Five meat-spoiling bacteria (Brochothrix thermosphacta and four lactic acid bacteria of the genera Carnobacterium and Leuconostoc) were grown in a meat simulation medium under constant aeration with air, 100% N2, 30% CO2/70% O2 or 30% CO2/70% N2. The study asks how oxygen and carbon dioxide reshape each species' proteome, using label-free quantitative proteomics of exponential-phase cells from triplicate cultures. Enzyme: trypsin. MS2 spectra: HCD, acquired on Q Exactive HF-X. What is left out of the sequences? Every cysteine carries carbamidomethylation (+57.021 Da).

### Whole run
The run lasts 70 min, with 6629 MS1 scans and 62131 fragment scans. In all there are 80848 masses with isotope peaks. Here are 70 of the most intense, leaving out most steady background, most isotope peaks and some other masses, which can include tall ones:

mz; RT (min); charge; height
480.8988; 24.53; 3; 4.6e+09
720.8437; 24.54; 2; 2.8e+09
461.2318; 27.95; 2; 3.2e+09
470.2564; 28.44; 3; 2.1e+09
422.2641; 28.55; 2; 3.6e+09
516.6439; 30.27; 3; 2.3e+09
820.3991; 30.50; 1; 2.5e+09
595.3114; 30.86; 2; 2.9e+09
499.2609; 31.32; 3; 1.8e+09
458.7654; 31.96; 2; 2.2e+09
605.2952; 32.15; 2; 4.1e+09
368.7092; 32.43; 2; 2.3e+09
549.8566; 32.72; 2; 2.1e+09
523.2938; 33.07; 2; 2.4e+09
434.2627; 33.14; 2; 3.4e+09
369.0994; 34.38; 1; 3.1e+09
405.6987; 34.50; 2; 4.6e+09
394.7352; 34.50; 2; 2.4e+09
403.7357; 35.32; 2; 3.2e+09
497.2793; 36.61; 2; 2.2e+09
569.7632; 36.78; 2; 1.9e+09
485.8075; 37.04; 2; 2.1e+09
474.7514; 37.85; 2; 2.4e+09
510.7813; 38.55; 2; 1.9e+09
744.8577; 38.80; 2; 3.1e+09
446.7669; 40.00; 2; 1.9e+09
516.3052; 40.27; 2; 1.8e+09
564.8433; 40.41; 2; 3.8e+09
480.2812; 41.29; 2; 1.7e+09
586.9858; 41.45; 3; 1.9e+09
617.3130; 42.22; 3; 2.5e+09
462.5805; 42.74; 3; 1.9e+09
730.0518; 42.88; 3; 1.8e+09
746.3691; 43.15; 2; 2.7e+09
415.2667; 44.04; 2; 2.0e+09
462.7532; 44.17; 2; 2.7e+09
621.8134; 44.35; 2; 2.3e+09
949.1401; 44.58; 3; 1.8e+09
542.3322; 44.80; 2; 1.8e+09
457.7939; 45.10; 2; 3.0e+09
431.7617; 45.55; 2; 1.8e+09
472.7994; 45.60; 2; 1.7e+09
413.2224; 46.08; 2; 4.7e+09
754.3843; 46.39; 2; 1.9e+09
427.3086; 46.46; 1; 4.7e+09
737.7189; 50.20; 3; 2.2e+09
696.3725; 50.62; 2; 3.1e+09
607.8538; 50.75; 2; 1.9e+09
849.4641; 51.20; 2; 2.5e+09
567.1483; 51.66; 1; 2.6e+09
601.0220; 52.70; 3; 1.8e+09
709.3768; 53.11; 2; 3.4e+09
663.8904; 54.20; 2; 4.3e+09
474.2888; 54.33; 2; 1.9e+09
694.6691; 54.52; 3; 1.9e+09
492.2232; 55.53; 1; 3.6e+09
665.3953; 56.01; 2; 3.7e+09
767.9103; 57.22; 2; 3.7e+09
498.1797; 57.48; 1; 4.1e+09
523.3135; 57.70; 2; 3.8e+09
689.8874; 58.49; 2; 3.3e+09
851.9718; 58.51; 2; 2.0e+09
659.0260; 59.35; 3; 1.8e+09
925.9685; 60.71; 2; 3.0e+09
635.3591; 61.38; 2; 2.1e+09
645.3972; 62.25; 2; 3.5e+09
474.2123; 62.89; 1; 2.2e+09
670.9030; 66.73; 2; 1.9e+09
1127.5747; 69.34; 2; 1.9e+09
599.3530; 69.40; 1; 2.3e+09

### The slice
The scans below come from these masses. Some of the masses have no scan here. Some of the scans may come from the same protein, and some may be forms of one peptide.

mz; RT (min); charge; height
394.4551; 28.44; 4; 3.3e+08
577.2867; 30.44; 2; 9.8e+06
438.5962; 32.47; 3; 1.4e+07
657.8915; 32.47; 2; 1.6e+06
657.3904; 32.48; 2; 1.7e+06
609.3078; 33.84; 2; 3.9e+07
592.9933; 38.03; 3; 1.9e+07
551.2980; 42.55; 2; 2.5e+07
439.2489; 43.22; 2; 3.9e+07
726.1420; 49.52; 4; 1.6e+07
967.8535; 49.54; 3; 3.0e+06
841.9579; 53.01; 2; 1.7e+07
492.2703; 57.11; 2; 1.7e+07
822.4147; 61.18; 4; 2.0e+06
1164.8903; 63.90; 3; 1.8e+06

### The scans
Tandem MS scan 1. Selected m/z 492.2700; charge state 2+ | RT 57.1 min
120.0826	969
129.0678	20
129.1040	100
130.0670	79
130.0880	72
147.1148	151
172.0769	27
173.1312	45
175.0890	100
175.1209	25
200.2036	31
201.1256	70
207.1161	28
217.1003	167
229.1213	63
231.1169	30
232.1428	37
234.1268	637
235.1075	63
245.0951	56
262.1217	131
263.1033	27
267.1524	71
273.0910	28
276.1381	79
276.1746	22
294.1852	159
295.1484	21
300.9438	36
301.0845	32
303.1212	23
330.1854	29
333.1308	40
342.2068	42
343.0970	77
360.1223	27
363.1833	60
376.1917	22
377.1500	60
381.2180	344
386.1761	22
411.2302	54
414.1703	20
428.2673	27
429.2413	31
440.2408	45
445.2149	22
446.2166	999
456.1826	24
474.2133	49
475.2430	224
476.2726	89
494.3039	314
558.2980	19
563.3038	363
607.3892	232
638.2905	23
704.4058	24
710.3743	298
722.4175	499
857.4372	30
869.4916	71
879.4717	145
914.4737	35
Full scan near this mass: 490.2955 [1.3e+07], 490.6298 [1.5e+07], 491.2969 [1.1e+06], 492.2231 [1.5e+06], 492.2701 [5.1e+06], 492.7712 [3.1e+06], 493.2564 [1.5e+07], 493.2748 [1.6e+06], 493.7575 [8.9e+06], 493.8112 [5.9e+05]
Assigned peaks: F immonium = 120.0826, y1-H2O = 129.1040, y1-NH3 = 130.0880, y1 = 147.1148, internal LS-CO = 173.1312, internal LS = 201.1256, internal DI = 229.1213, a2 = 234.1268, b2-NH3 = 245.0951, b2 = 262.1217, y2-H2O = 276.1746, y2 = 294.1852, internal DIL = 342.2068, b3-NH3 = 360.1223, internal FDI = 376.1917, b3 = 377.1500, y3 = 381.2180, internal DILS = 429.2413, y4 = 494.3039, y5 = 607.3892, y6-H2O = 704.4058, y6 = 722.4175, y7 = 869.4916
Proposed peptide: NFDILSFK
Conf.: 0.99
Probable co-eluting peptide: AGFFSLMGR/2 at m/z 493.26, with b2 = 129.0678, y1 = 175.1209, y2 = 232.1428, b3 = 276.1381, y3 = 363.1833, y4 = 476.2726, y5 = 563.3038, y6 = 710.3743

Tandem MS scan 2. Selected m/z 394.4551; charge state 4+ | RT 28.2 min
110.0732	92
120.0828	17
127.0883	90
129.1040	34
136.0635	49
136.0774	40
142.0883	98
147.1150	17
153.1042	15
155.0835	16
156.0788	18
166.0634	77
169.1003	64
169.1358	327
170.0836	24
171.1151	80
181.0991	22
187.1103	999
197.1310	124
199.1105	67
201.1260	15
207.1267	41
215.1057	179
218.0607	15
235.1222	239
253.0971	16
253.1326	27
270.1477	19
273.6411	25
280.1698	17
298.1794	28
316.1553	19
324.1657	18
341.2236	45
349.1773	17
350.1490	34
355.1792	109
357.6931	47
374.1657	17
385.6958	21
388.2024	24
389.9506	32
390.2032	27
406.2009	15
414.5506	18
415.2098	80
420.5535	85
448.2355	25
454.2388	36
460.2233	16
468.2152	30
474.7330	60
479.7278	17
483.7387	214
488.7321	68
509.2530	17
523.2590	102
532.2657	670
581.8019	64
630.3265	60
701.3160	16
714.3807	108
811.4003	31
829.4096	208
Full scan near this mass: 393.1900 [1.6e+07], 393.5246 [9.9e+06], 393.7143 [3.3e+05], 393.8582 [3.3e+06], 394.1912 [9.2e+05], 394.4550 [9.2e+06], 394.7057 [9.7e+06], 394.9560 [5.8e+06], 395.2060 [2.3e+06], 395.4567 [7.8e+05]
Assigned peaks: no assignments
Proposed peptide: none found

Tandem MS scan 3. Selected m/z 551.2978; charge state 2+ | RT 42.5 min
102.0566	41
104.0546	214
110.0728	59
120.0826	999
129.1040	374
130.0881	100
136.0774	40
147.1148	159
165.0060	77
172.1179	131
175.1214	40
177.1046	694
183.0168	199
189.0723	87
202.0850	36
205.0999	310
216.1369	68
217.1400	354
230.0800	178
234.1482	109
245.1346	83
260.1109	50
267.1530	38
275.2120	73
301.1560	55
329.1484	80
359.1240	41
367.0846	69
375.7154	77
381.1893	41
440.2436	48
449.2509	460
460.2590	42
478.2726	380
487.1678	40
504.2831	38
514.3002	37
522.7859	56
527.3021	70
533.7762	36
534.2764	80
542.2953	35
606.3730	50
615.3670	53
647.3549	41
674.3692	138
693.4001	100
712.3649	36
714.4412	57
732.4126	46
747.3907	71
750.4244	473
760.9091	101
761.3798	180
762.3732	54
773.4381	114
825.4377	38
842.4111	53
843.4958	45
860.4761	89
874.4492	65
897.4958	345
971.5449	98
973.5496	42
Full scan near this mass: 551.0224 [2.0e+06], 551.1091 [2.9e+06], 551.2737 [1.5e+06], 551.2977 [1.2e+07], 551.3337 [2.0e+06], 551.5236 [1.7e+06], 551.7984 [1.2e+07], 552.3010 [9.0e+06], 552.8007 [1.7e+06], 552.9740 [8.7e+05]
Assigned peaks: F immonium = 120.0826, y1-H2O = 129.1040, y1-NH3 = 130.0881, y1 = 147.1148, a2 = 177.1046, b2 = 205.0999, y2-H2O = 216.1369, y2 = 234.1482, y7^2 = 375.7154, y8-H2O^2 = 440.2436, y8^2 = 449.2509, y4-H2O = 460.2590, y4 = 478.2726, y9^2 = 522.7859, precursor-H2O^2 = 542.2953, y5 = 606.3730, y6 = 693.4001, y7-H2O = 732.4126, y7 = 750.4244, y8 = 897.4958
Proposed peptide: GFFGSKPFSK
Conf.: 0.99
Probable co-eluting peptide: MGAEVFHALK/2 at m/z 551.79, with b2 = 189.0723, b3 = 260.1109, y5 = 615.3670, y6 = 714.4412, y9 = 971.5449

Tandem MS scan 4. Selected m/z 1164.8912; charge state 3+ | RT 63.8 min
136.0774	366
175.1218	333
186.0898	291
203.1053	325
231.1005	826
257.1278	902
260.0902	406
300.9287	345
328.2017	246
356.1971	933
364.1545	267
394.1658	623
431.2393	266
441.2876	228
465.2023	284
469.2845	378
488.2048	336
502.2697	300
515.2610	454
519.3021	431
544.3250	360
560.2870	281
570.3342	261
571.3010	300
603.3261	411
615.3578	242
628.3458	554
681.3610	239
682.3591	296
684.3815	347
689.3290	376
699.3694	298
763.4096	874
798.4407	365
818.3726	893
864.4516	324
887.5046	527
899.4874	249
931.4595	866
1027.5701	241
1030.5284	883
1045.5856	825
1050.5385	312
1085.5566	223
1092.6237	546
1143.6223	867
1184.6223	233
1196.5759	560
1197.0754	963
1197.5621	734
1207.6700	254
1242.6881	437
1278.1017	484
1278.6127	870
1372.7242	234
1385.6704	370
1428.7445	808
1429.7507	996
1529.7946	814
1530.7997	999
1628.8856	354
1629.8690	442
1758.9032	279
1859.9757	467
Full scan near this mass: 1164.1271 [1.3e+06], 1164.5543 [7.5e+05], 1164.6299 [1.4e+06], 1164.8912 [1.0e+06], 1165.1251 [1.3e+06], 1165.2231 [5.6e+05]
Assigned peaks: Y immonium = 136.0774, a2 = 203.1053, b2 = 231.1005, b3 = 394.1658, b4 = 465.2023, y6 = 763.4096, y7 = 864.4516, y8 = 1050.5385, b10 = 1196.5759, y19^2 = 1197.0754, y20^2 = 1278.6127, y22^2 = 1385.6704
Proposed peptide: TEYAEQTIYPSMN(+0.98)HIWEAFEWTPYEQVK selected as M+1
Conf.: 0.50
Alternatives: TEYAEQTIYPSMNHIWEAFEWTPYEQVK selected as M+2 (prob. 0.25); TEYAEQ(+0.98)TIYPSMNHIWEAFEWTPYEQVK selected as M+1 (prob. 0.15)
A deamidated peptide is hard to tell from a heavier isotope of the unmodified one.

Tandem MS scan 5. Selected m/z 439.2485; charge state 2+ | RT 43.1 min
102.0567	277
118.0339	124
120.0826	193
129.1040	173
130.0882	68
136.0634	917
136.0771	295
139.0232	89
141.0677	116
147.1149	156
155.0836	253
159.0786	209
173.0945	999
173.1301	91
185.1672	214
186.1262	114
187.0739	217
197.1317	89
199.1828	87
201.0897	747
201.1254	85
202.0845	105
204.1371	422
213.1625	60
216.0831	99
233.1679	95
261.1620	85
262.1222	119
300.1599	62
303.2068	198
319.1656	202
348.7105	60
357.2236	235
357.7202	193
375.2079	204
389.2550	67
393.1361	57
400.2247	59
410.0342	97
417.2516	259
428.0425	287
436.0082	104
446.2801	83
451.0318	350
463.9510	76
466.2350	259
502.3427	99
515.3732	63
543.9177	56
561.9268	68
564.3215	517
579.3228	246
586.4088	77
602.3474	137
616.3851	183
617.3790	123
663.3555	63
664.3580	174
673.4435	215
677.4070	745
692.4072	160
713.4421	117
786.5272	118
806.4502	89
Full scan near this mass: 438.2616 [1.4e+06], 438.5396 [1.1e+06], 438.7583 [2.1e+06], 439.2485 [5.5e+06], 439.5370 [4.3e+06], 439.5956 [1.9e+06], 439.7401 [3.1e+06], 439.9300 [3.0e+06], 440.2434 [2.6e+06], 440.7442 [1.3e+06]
Assigned peaks: E immonium = 102.0567, F immonium = 120.0826, y1-H2O = 129.1040, y1-NH3 = 130.0882, y1 = 147.1149, a2 = 173.0945, y2-H2O = 186.1262, b2 = 201.0897, y2 = 204.1371, y3 = 303.2068, internal LFN = 375.2079, y4-NH3 = 400.2247, y4 = 417.2516, y5 = 564.3215, y6 = 677.4070, y7 = 806.4502
Proposed peptide: AELFNVGK
Conf.: 0.99
Probable co-eluting peptide: ISNSELSAVLRK/3 at m/z 439.60, with b2 = 201.1254, y4 = 515.3732, y5 = 586.4088, y6 = 673.4435, y7 = 786.5272

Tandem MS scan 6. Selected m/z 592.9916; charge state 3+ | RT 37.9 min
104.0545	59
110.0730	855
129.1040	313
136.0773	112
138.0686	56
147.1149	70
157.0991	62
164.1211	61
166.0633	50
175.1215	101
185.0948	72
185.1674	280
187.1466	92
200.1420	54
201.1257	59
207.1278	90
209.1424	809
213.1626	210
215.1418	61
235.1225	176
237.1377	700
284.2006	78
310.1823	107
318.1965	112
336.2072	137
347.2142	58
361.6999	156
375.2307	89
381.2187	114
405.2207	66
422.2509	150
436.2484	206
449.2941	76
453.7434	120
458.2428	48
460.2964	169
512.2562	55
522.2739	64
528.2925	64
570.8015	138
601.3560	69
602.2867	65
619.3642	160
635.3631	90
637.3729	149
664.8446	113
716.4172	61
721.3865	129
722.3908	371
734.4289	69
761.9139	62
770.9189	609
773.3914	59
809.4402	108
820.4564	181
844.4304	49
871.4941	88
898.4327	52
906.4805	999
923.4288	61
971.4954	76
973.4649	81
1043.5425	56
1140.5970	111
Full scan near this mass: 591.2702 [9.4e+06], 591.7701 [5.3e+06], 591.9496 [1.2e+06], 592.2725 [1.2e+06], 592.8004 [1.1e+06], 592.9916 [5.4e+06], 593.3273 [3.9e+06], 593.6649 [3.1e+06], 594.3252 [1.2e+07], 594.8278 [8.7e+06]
Assigned peaks: H immonium = 110.0730, Y immonium = 136.0773, internal SP-CO = 157.0991, y1 = 175.1215, internal SP = 185.0948, internal VI-CO = 185.1674, internal IT-CO = 187.1466, internal LS = 201.1257, internal PH-CO = 207.1278, a2 = 209.1424, internal VI = 213.1626, internal IT = 215.1418, internal PH = 235.1225, b2 = 237.1377, b6-H2O^2 = 310.1823, b3-H2O = 318.1965, b3 = 336.2072, y6^2 = 361.6999, y7^2 = 405.2207, b8^2 = 436.2484, b4 = 449.2941, y8^2 = 453.7434, y4 = 512.2562, y9^2 = 522.2739, b10^2 = 528.2925, y10^2 = 570.8015, b6-H2O = 619.3642, b6 = 637.3729, y12^2 = 664.8446, b7-H2O = 716.4172, y13^2 = 721.3865, y6 = 722.3908, b7 = 734.4289, y14-H2O^2 = 761.9139, y14^2 = 770.9189, y15^2 = 820.4564, b8 = 871.4941, y8 = 906.4805, y9 = 1043.5425, y10 = 1140.5970
Proposed peptide: HVVITSPHPSPLSSYR
Conf.: 0.99

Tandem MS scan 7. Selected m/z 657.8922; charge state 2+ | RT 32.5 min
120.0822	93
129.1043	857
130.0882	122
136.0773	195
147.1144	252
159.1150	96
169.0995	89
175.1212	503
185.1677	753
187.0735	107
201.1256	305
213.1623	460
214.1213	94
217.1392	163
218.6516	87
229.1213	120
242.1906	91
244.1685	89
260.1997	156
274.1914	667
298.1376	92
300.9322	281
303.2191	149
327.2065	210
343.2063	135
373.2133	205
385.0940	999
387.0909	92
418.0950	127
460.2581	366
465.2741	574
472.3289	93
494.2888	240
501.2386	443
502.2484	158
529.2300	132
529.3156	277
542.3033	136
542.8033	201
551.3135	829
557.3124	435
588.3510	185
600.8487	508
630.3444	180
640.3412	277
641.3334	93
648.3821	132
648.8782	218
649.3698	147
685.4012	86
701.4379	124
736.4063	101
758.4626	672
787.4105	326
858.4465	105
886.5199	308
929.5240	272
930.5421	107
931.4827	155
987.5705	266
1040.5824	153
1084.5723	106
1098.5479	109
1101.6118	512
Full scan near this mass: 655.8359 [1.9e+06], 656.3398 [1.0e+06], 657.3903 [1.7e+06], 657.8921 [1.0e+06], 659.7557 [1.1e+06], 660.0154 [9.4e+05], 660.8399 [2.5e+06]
Assigned peaks: y1 = 175.1212, a2 = 185.1677, internal GE = 187.0735, internal EV-CO = 201.1256, b2 = 213.1623, internal VN = 214.1213, internal EV = 229.1213, internal LK = 242.1906, y2 = 274.1914, b3 = 327.2065, y4 = 460.2581, y9^2 = 494.2888, y10-H2O^2 = 542.3033, y10-NH3^2 = 542.8033, y10^2 = 551.3135, y5 = 588.3510, y11^2 = 600.8487, precursor-H2O^2 = 648.3821, precursor-NH3^2 = 648.8782, y6 = 701.4379, y7 = 758.4626, y8 = 886.5199, y9 = 987.5705, b10 = 1040.5824, y10 = 1101.6118
Proposed peptide: IVNTQGLKGEVR selected as M+1
Conf.: 0.99

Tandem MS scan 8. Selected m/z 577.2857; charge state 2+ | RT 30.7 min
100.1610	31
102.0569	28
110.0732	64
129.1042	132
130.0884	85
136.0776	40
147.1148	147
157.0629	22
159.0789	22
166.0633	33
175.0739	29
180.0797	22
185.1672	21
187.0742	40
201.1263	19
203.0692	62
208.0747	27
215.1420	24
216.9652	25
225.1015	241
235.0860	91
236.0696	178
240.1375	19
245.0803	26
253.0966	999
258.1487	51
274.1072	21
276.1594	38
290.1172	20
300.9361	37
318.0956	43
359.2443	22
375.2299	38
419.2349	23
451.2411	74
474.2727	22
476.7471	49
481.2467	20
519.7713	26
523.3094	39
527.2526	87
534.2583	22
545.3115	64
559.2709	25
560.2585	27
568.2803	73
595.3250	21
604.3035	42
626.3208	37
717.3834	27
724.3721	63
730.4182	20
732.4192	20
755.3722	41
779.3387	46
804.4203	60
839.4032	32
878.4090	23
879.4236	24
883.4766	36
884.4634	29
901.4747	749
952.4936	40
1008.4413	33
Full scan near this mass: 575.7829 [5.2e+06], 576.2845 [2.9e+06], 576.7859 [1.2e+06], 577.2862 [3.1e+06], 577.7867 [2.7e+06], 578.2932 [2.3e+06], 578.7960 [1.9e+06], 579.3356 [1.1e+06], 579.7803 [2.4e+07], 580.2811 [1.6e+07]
Assigned peaks: E immonium = 102.0569, H immonium = 110.0732, y1-H2O = 129.1042, y1-NH3 = 130.0884, y1 = 147.1148, internal SI = 201.1263, a2 = 225.1015, b2-H2O = 235.0860, b2 = 253.0966, y2-H2O = 258.1487, y2 = 276.1594, y3 = 375.2299, y8^2 = 451.2411, y9^2 = 519.7713, internal PSIND = 527.2526, precursor-H2O^2 = 568.2803, y5 = 604.3035, internal PSINDV = 626.3208, y6 = 717.3834, b7 = 779.3387, y7 = 804.4203, b8 = 878.4090, y8 = 901.4747
Proposed peptide: DHPSINDVEK
Conf.: 0.99

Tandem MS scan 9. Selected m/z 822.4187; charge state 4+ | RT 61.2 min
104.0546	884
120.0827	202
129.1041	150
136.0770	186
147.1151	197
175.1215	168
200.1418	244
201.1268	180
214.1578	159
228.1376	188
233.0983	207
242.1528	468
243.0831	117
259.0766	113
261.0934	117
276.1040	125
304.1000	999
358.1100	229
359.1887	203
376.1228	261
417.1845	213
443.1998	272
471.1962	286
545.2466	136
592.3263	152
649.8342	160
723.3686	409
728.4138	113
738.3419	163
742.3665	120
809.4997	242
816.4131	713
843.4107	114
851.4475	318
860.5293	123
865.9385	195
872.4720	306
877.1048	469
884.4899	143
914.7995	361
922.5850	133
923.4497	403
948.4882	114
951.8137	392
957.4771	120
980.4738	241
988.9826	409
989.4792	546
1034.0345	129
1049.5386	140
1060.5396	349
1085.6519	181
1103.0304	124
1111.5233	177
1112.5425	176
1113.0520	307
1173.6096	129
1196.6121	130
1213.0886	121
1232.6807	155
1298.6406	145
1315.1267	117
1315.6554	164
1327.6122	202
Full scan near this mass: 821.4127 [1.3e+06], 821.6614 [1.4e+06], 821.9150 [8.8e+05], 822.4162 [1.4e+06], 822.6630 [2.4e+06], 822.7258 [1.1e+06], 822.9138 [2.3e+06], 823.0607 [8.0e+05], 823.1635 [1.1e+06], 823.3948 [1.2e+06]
Assigned peaks: M immonium = 104.0546, F immonium = 120.0827, y1-H2O = 129.1041, Y immonium = 136.0770, y1 = 147.1151, a3 = 276.1040, b3 = 304.1000, b4 = 417.1845, b5 = 545.2466, y7 = 809.4997, y21^3 = 843.4107, y14^2 = 851.4475, y22^3 = 877.1048, y23^3 = 914.7995, y8 = 922.5850, y24^3 = 957.4771, y17^2 = 1034.0345, y9 = 1085.6519
Proposed peptide: DGMLQITSDQMHDLPENEFYLHEIIGLK
Conf.: 0.90

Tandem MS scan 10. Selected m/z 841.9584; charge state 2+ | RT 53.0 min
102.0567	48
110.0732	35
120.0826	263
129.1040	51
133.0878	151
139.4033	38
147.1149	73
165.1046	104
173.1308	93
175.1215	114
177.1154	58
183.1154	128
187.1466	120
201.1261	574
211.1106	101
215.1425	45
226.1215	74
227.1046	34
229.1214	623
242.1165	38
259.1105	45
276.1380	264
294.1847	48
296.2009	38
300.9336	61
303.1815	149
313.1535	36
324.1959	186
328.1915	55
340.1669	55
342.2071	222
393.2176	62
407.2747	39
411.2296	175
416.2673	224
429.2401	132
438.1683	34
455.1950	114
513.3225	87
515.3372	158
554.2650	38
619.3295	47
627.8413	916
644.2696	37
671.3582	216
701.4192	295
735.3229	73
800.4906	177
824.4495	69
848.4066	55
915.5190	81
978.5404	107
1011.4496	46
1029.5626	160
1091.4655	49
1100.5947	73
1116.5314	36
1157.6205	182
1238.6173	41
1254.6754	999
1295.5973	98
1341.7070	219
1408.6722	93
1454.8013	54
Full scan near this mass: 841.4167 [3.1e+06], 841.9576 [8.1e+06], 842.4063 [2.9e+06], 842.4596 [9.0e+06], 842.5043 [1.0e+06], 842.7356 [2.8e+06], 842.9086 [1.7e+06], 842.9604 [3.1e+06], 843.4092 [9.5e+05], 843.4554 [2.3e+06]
Assigned peaks: a1 = 102.0567, y1 = 175.1215, a2 = 201.1261, b2-H2O = 211.1106, internal PGA = 226.1215, b2 = 229.1214, internal SPG = 242.1165, y2 = 303.1815, internal SPGA = 313.1535, b3-H2O = 324.1959, internal PGAN = 340.1669, b3 = 342.2071, b4-H2O = 411.2296, y3 = 416.2673, b4 = 429.2401, internal PGAND = 455.1950, y4 = 515.3372, internal PGANDV = 554.2650, y11-NH3^2 = 619.3295, y11^2 = 627.8413, y12^2 = 671.3582, y5 = 701.4192, y6 = 800.4906, y7 = 915.5190, y8 = 1029.5626, y9 = 1100.5947, y10 = 1157.6205, y11 = 1254.6754, y12 = 1341.7070, y13 = 1454.8013
Proposed peptide: EVLSPGANDVWVIQR
Conf.: 0.99
Probable co-eluting peptide: FQLGFNELSEDEQK/2 at m/z 842.41, with y1 = 147.1149, b2 = 276.1380, y6 = 735.3229, y7 = 848.4066, y11 = 1295.5973, y12 = 1408.6722

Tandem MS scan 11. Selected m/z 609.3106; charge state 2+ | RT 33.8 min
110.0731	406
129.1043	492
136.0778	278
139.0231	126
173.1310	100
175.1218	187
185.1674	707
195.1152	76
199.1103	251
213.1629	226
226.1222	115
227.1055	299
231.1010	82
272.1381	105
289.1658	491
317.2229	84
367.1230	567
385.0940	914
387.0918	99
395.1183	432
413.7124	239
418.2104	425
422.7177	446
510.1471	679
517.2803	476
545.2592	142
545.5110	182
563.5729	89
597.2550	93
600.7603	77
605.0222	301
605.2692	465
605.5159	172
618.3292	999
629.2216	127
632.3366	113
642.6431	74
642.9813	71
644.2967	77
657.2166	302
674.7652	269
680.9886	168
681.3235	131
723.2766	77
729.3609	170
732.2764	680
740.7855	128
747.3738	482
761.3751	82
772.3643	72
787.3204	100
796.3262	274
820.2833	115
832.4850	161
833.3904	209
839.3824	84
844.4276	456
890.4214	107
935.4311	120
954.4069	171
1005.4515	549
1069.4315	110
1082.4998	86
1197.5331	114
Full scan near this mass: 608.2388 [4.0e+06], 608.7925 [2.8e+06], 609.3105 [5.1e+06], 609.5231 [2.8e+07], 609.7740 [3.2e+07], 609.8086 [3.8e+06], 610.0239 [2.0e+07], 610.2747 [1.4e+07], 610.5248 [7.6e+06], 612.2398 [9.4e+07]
Assigned peaks: y1-H2O = 129.1043, a2 = 185.1674, b2 = 213.1629, y3 = 317.2229, y6 = 632.3366, y7 = 761.3751, y8 = 890.4214, y9 = 1005.4515
Proposed peptide: VIDEEGEEIGK
Conf.: 0.90

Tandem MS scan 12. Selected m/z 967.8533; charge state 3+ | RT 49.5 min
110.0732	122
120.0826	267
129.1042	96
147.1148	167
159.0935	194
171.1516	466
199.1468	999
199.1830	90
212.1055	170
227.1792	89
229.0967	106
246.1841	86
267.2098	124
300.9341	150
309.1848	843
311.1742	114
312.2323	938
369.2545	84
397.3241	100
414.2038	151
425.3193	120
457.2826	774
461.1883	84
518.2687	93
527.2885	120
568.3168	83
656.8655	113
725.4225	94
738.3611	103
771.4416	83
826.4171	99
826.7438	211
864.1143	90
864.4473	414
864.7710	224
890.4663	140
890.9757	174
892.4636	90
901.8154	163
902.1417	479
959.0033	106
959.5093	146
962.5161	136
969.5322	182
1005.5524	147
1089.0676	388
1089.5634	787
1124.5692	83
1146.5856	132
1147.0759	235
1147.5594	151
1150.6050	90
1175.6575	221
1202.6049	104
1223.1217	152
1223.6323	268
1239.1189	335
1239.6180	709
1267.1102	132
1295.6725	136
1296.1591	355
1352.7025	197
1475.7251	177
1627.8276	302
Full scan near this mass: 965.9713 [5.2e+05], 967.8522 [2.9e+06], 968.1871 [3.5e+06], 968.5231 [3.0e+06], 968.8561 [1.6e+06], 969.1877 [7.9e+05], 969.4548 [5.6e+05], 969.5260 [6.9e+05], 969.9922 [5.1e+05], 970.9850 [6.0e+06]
Assigned peaks: H immonium = 110.0732, F immonium = 120.0826, y1-H2O = 129.1042, y1 = 147.1148, a2 = 171.1516, b2 = 199.1468, internal IL-CO = 199.1830, internal PN = 212.1055, internal IL = 227.1792, y2 = 246.1841, internal PNV = 311.1742, b3 = 312.2323, a4 = 397.3241, internal LGQD = 414.2038, b4 = 425.3193, y4 = 457.2826, y5-NH3 = 568.3168, y12^2 = 656.8655, b7 = 725.4225, y7 = 771.4416, y24^3 = 864.1143, y17^2 = 890.4663, y17^2 M+1 = 890.9757, b17^2 = 892.4636, y18^2 = 959.0033, y18^2 M+1 = 959.5093, y9 = 1005.5524, y20^2 = 1089.0676, y20^2 M+1 = 1089.5634, y21^2 = 1146.5856, b22-NH3^2 = 1150.6050, y11 = 1175.6575, b23^2 = 1223.1217, b23^2 M+1 = 1223.6323, y23^2 = 1239.1189, y23^2 M+1 = 1239.6180, y12-NH3 = 1295.6725
Proposed peptide: VVILGQDPYHGPNQAHGLSFSVQPNVK
Conf.: 0.99

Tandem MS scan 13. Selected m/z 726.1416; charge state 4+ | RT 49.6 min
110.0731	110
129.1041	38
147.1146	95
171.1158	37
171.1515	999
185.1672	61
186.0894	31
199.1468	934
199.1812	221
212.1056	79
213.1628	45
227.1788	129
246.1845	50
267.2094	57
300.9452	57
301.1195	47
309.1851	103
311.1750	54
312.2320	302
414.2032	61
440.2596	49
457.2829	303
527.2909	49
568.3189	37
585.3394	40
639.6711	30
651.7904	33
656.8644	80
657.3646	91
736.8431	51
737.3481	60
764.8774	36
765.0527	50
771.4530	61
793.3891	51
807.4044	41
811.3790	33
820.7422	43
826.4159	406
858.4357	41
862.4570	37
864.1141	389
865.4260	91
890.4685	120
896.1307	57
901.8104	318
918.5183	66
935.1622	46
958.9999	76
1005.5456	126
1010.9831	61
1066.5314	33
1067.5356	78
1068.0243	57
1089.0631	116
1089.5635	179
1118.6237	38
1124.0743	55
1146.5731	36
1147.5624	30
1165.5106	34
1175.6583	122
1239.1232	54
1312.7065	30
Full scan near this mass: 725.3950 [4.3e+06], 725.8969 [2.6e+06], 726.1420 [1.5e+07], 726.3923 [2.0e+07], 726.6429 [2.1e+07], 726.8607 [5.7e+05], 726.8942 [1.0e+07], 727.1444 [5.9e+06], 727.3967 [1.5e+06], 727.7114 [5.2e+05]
Same neutral mass as scan 12, in a different charge state and at about the same time. The peaks in common include that scan's y11, y12^2, y17^2, y18^2, y20^2, y21^2, y23^2 and y24^3.
Assigned peaks: H immonium = 110.0731, y1-H2O = 129.1041, y1 = 147.1146, internal LG = 171.1158, a2 = 171.1515, internal VI-CO = 185.1672, internal GQ = 186.0894, b2 = 199.1468, internal IL-CO = 199.1812, internal PN = 212.1056, internal VI = 213.1628, internal IL = 227.1788, y2 = 246.1845, internal GQD = 301.1195, internal PNV = 311.1750, b3 = 312.2320, internal LGQD = 414.2032, y4-NH3 = 440.2596, y4 = 457.2829, y5-NH3 = 568.3189, y5 = 585.3394, y18^3 = 639.6711, y12^2 = 656.8644, y12^2 M+1 = 657.3646, y7 = 771.4530, y22^3 = 807.4044, y23^3 = 826.4159, y24^3 = 864.1141, y17^2 = 890.4685, y25^3 = 901.8104, y8 = 918.5183, y18^2 = 958.9999, y9 = 1005.5456, y20^2 = 1089.0631, y20^2 M+1 = 1089.5635, y10 = 1118.6237, y21^2 = 1146.5731, y11 = 1175.6583, y23^2 = 1239.1232, y12 = 1312.7065
Proposed peptide: VVILGQDPYHGPNQAHGLSFSVQPNVK
Conf.: 0.99

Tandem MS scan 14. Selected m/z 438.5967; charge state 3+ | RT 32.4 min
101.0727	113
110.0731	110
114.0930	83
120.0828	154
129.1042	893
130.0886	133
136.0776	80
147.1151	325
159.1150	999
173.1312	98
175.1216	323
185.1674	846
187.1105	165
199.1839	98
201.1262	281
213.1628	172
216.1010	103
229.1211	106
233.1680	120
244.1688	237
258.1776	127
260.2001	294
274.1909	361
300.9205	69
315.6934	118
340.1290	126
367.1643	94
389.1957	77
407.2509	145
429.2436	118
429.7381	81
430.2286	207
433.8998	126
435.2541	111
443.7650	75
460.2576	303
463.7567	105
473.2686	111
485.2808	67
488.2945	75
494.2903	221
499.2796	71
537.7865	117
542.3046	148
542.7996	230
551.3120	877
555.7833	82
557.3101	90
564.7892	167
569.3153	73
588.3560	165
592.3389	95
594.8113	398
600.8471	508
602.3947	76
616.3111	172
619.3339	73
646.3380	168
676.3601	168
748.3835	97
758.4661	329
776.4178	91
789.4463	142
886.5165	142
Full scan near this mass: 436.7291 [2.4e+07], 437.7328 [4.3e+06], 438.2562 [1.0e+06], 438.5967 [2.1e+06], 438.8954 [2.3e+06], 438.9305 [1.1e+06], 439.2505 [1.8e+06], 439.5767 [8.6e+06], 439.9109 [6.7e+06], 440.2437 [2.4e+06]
Assigned peaks: Q immonium = 101.0727, y1 = 175.1216, a2 = 185.1674, b2 = 213.1628, y2 = 274.1909, y8-NH3^2 = 435.2541, y8^2 = 443.7650, y4 = 460.2576, y9-H2O^2 = 485.2808, y9^2 = 494.2903, y10-H2O^2 = 542.3046, y10-NH3^2 = 542.7996, y10^2 = 551.3120, y5 = 588.3560, y11-NH3^2 = 592.3389, y11^2 = 600.8471, y7 = 758.4661, y8 = 886.5165
Proposed peptide: IVNTQGLKGEVR
Conf.: 0.99

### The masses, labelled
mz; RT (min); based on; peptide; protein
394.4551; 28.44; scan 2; no label; -
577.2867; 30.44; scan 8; DHPSINDVEK; rimM
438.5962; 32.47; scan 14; IVNTQGLKGEVR; rimM
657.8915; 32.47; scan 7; IVNTQGLKGEVR selected as M+1; rimM
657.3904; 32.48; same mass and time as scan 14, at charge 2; IVNTQGLKGEVR; rimM
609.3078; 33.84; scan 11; VIDEEGEEIGK; rimM
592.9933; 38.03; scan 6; HVVITSPHPSPLSSYR; ung
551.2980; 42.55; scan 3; GFFGSKPFSK; ung
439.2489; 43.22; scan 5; AELFNVGK; rimM
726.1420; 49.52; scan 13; VVILGQDPYHGPNQAHGLSFSVQPNVK; ung
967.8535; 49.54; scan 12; VVILGQDPYHGPNQAHGLSFSVQPNVK; ung
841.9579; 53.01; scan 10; EVLSPGANDVWVIQR; rimM
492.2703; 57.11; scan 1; NFDILSFK; rimM
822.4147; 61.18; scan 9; DGMLQITSDQMHDLPENEFYLHEIIGLK; rimM
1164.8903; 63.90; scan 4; TEYAEQTIYPSMN(+0.98)HIWEAFEWTPYEQVK selected as M+1 (uncertain); ung

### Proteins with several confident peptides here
- Scans 1, 5, 7, 8, 9, 10, 11 and 14: 7 peptides of Ribosome maturation factor RimM (rimM, A0AAW9K891). These scans cover residues 2-21, 61-78, 81-119 and 122-136 of its 171 residues.
- Scans 3, 4, 6, 12 and 13: 4 peptides of Uracil-DNA glycosylase (ung, A0AAW9JPT5). These scans cover residues 31-85 and 180-205 of its 226 residues.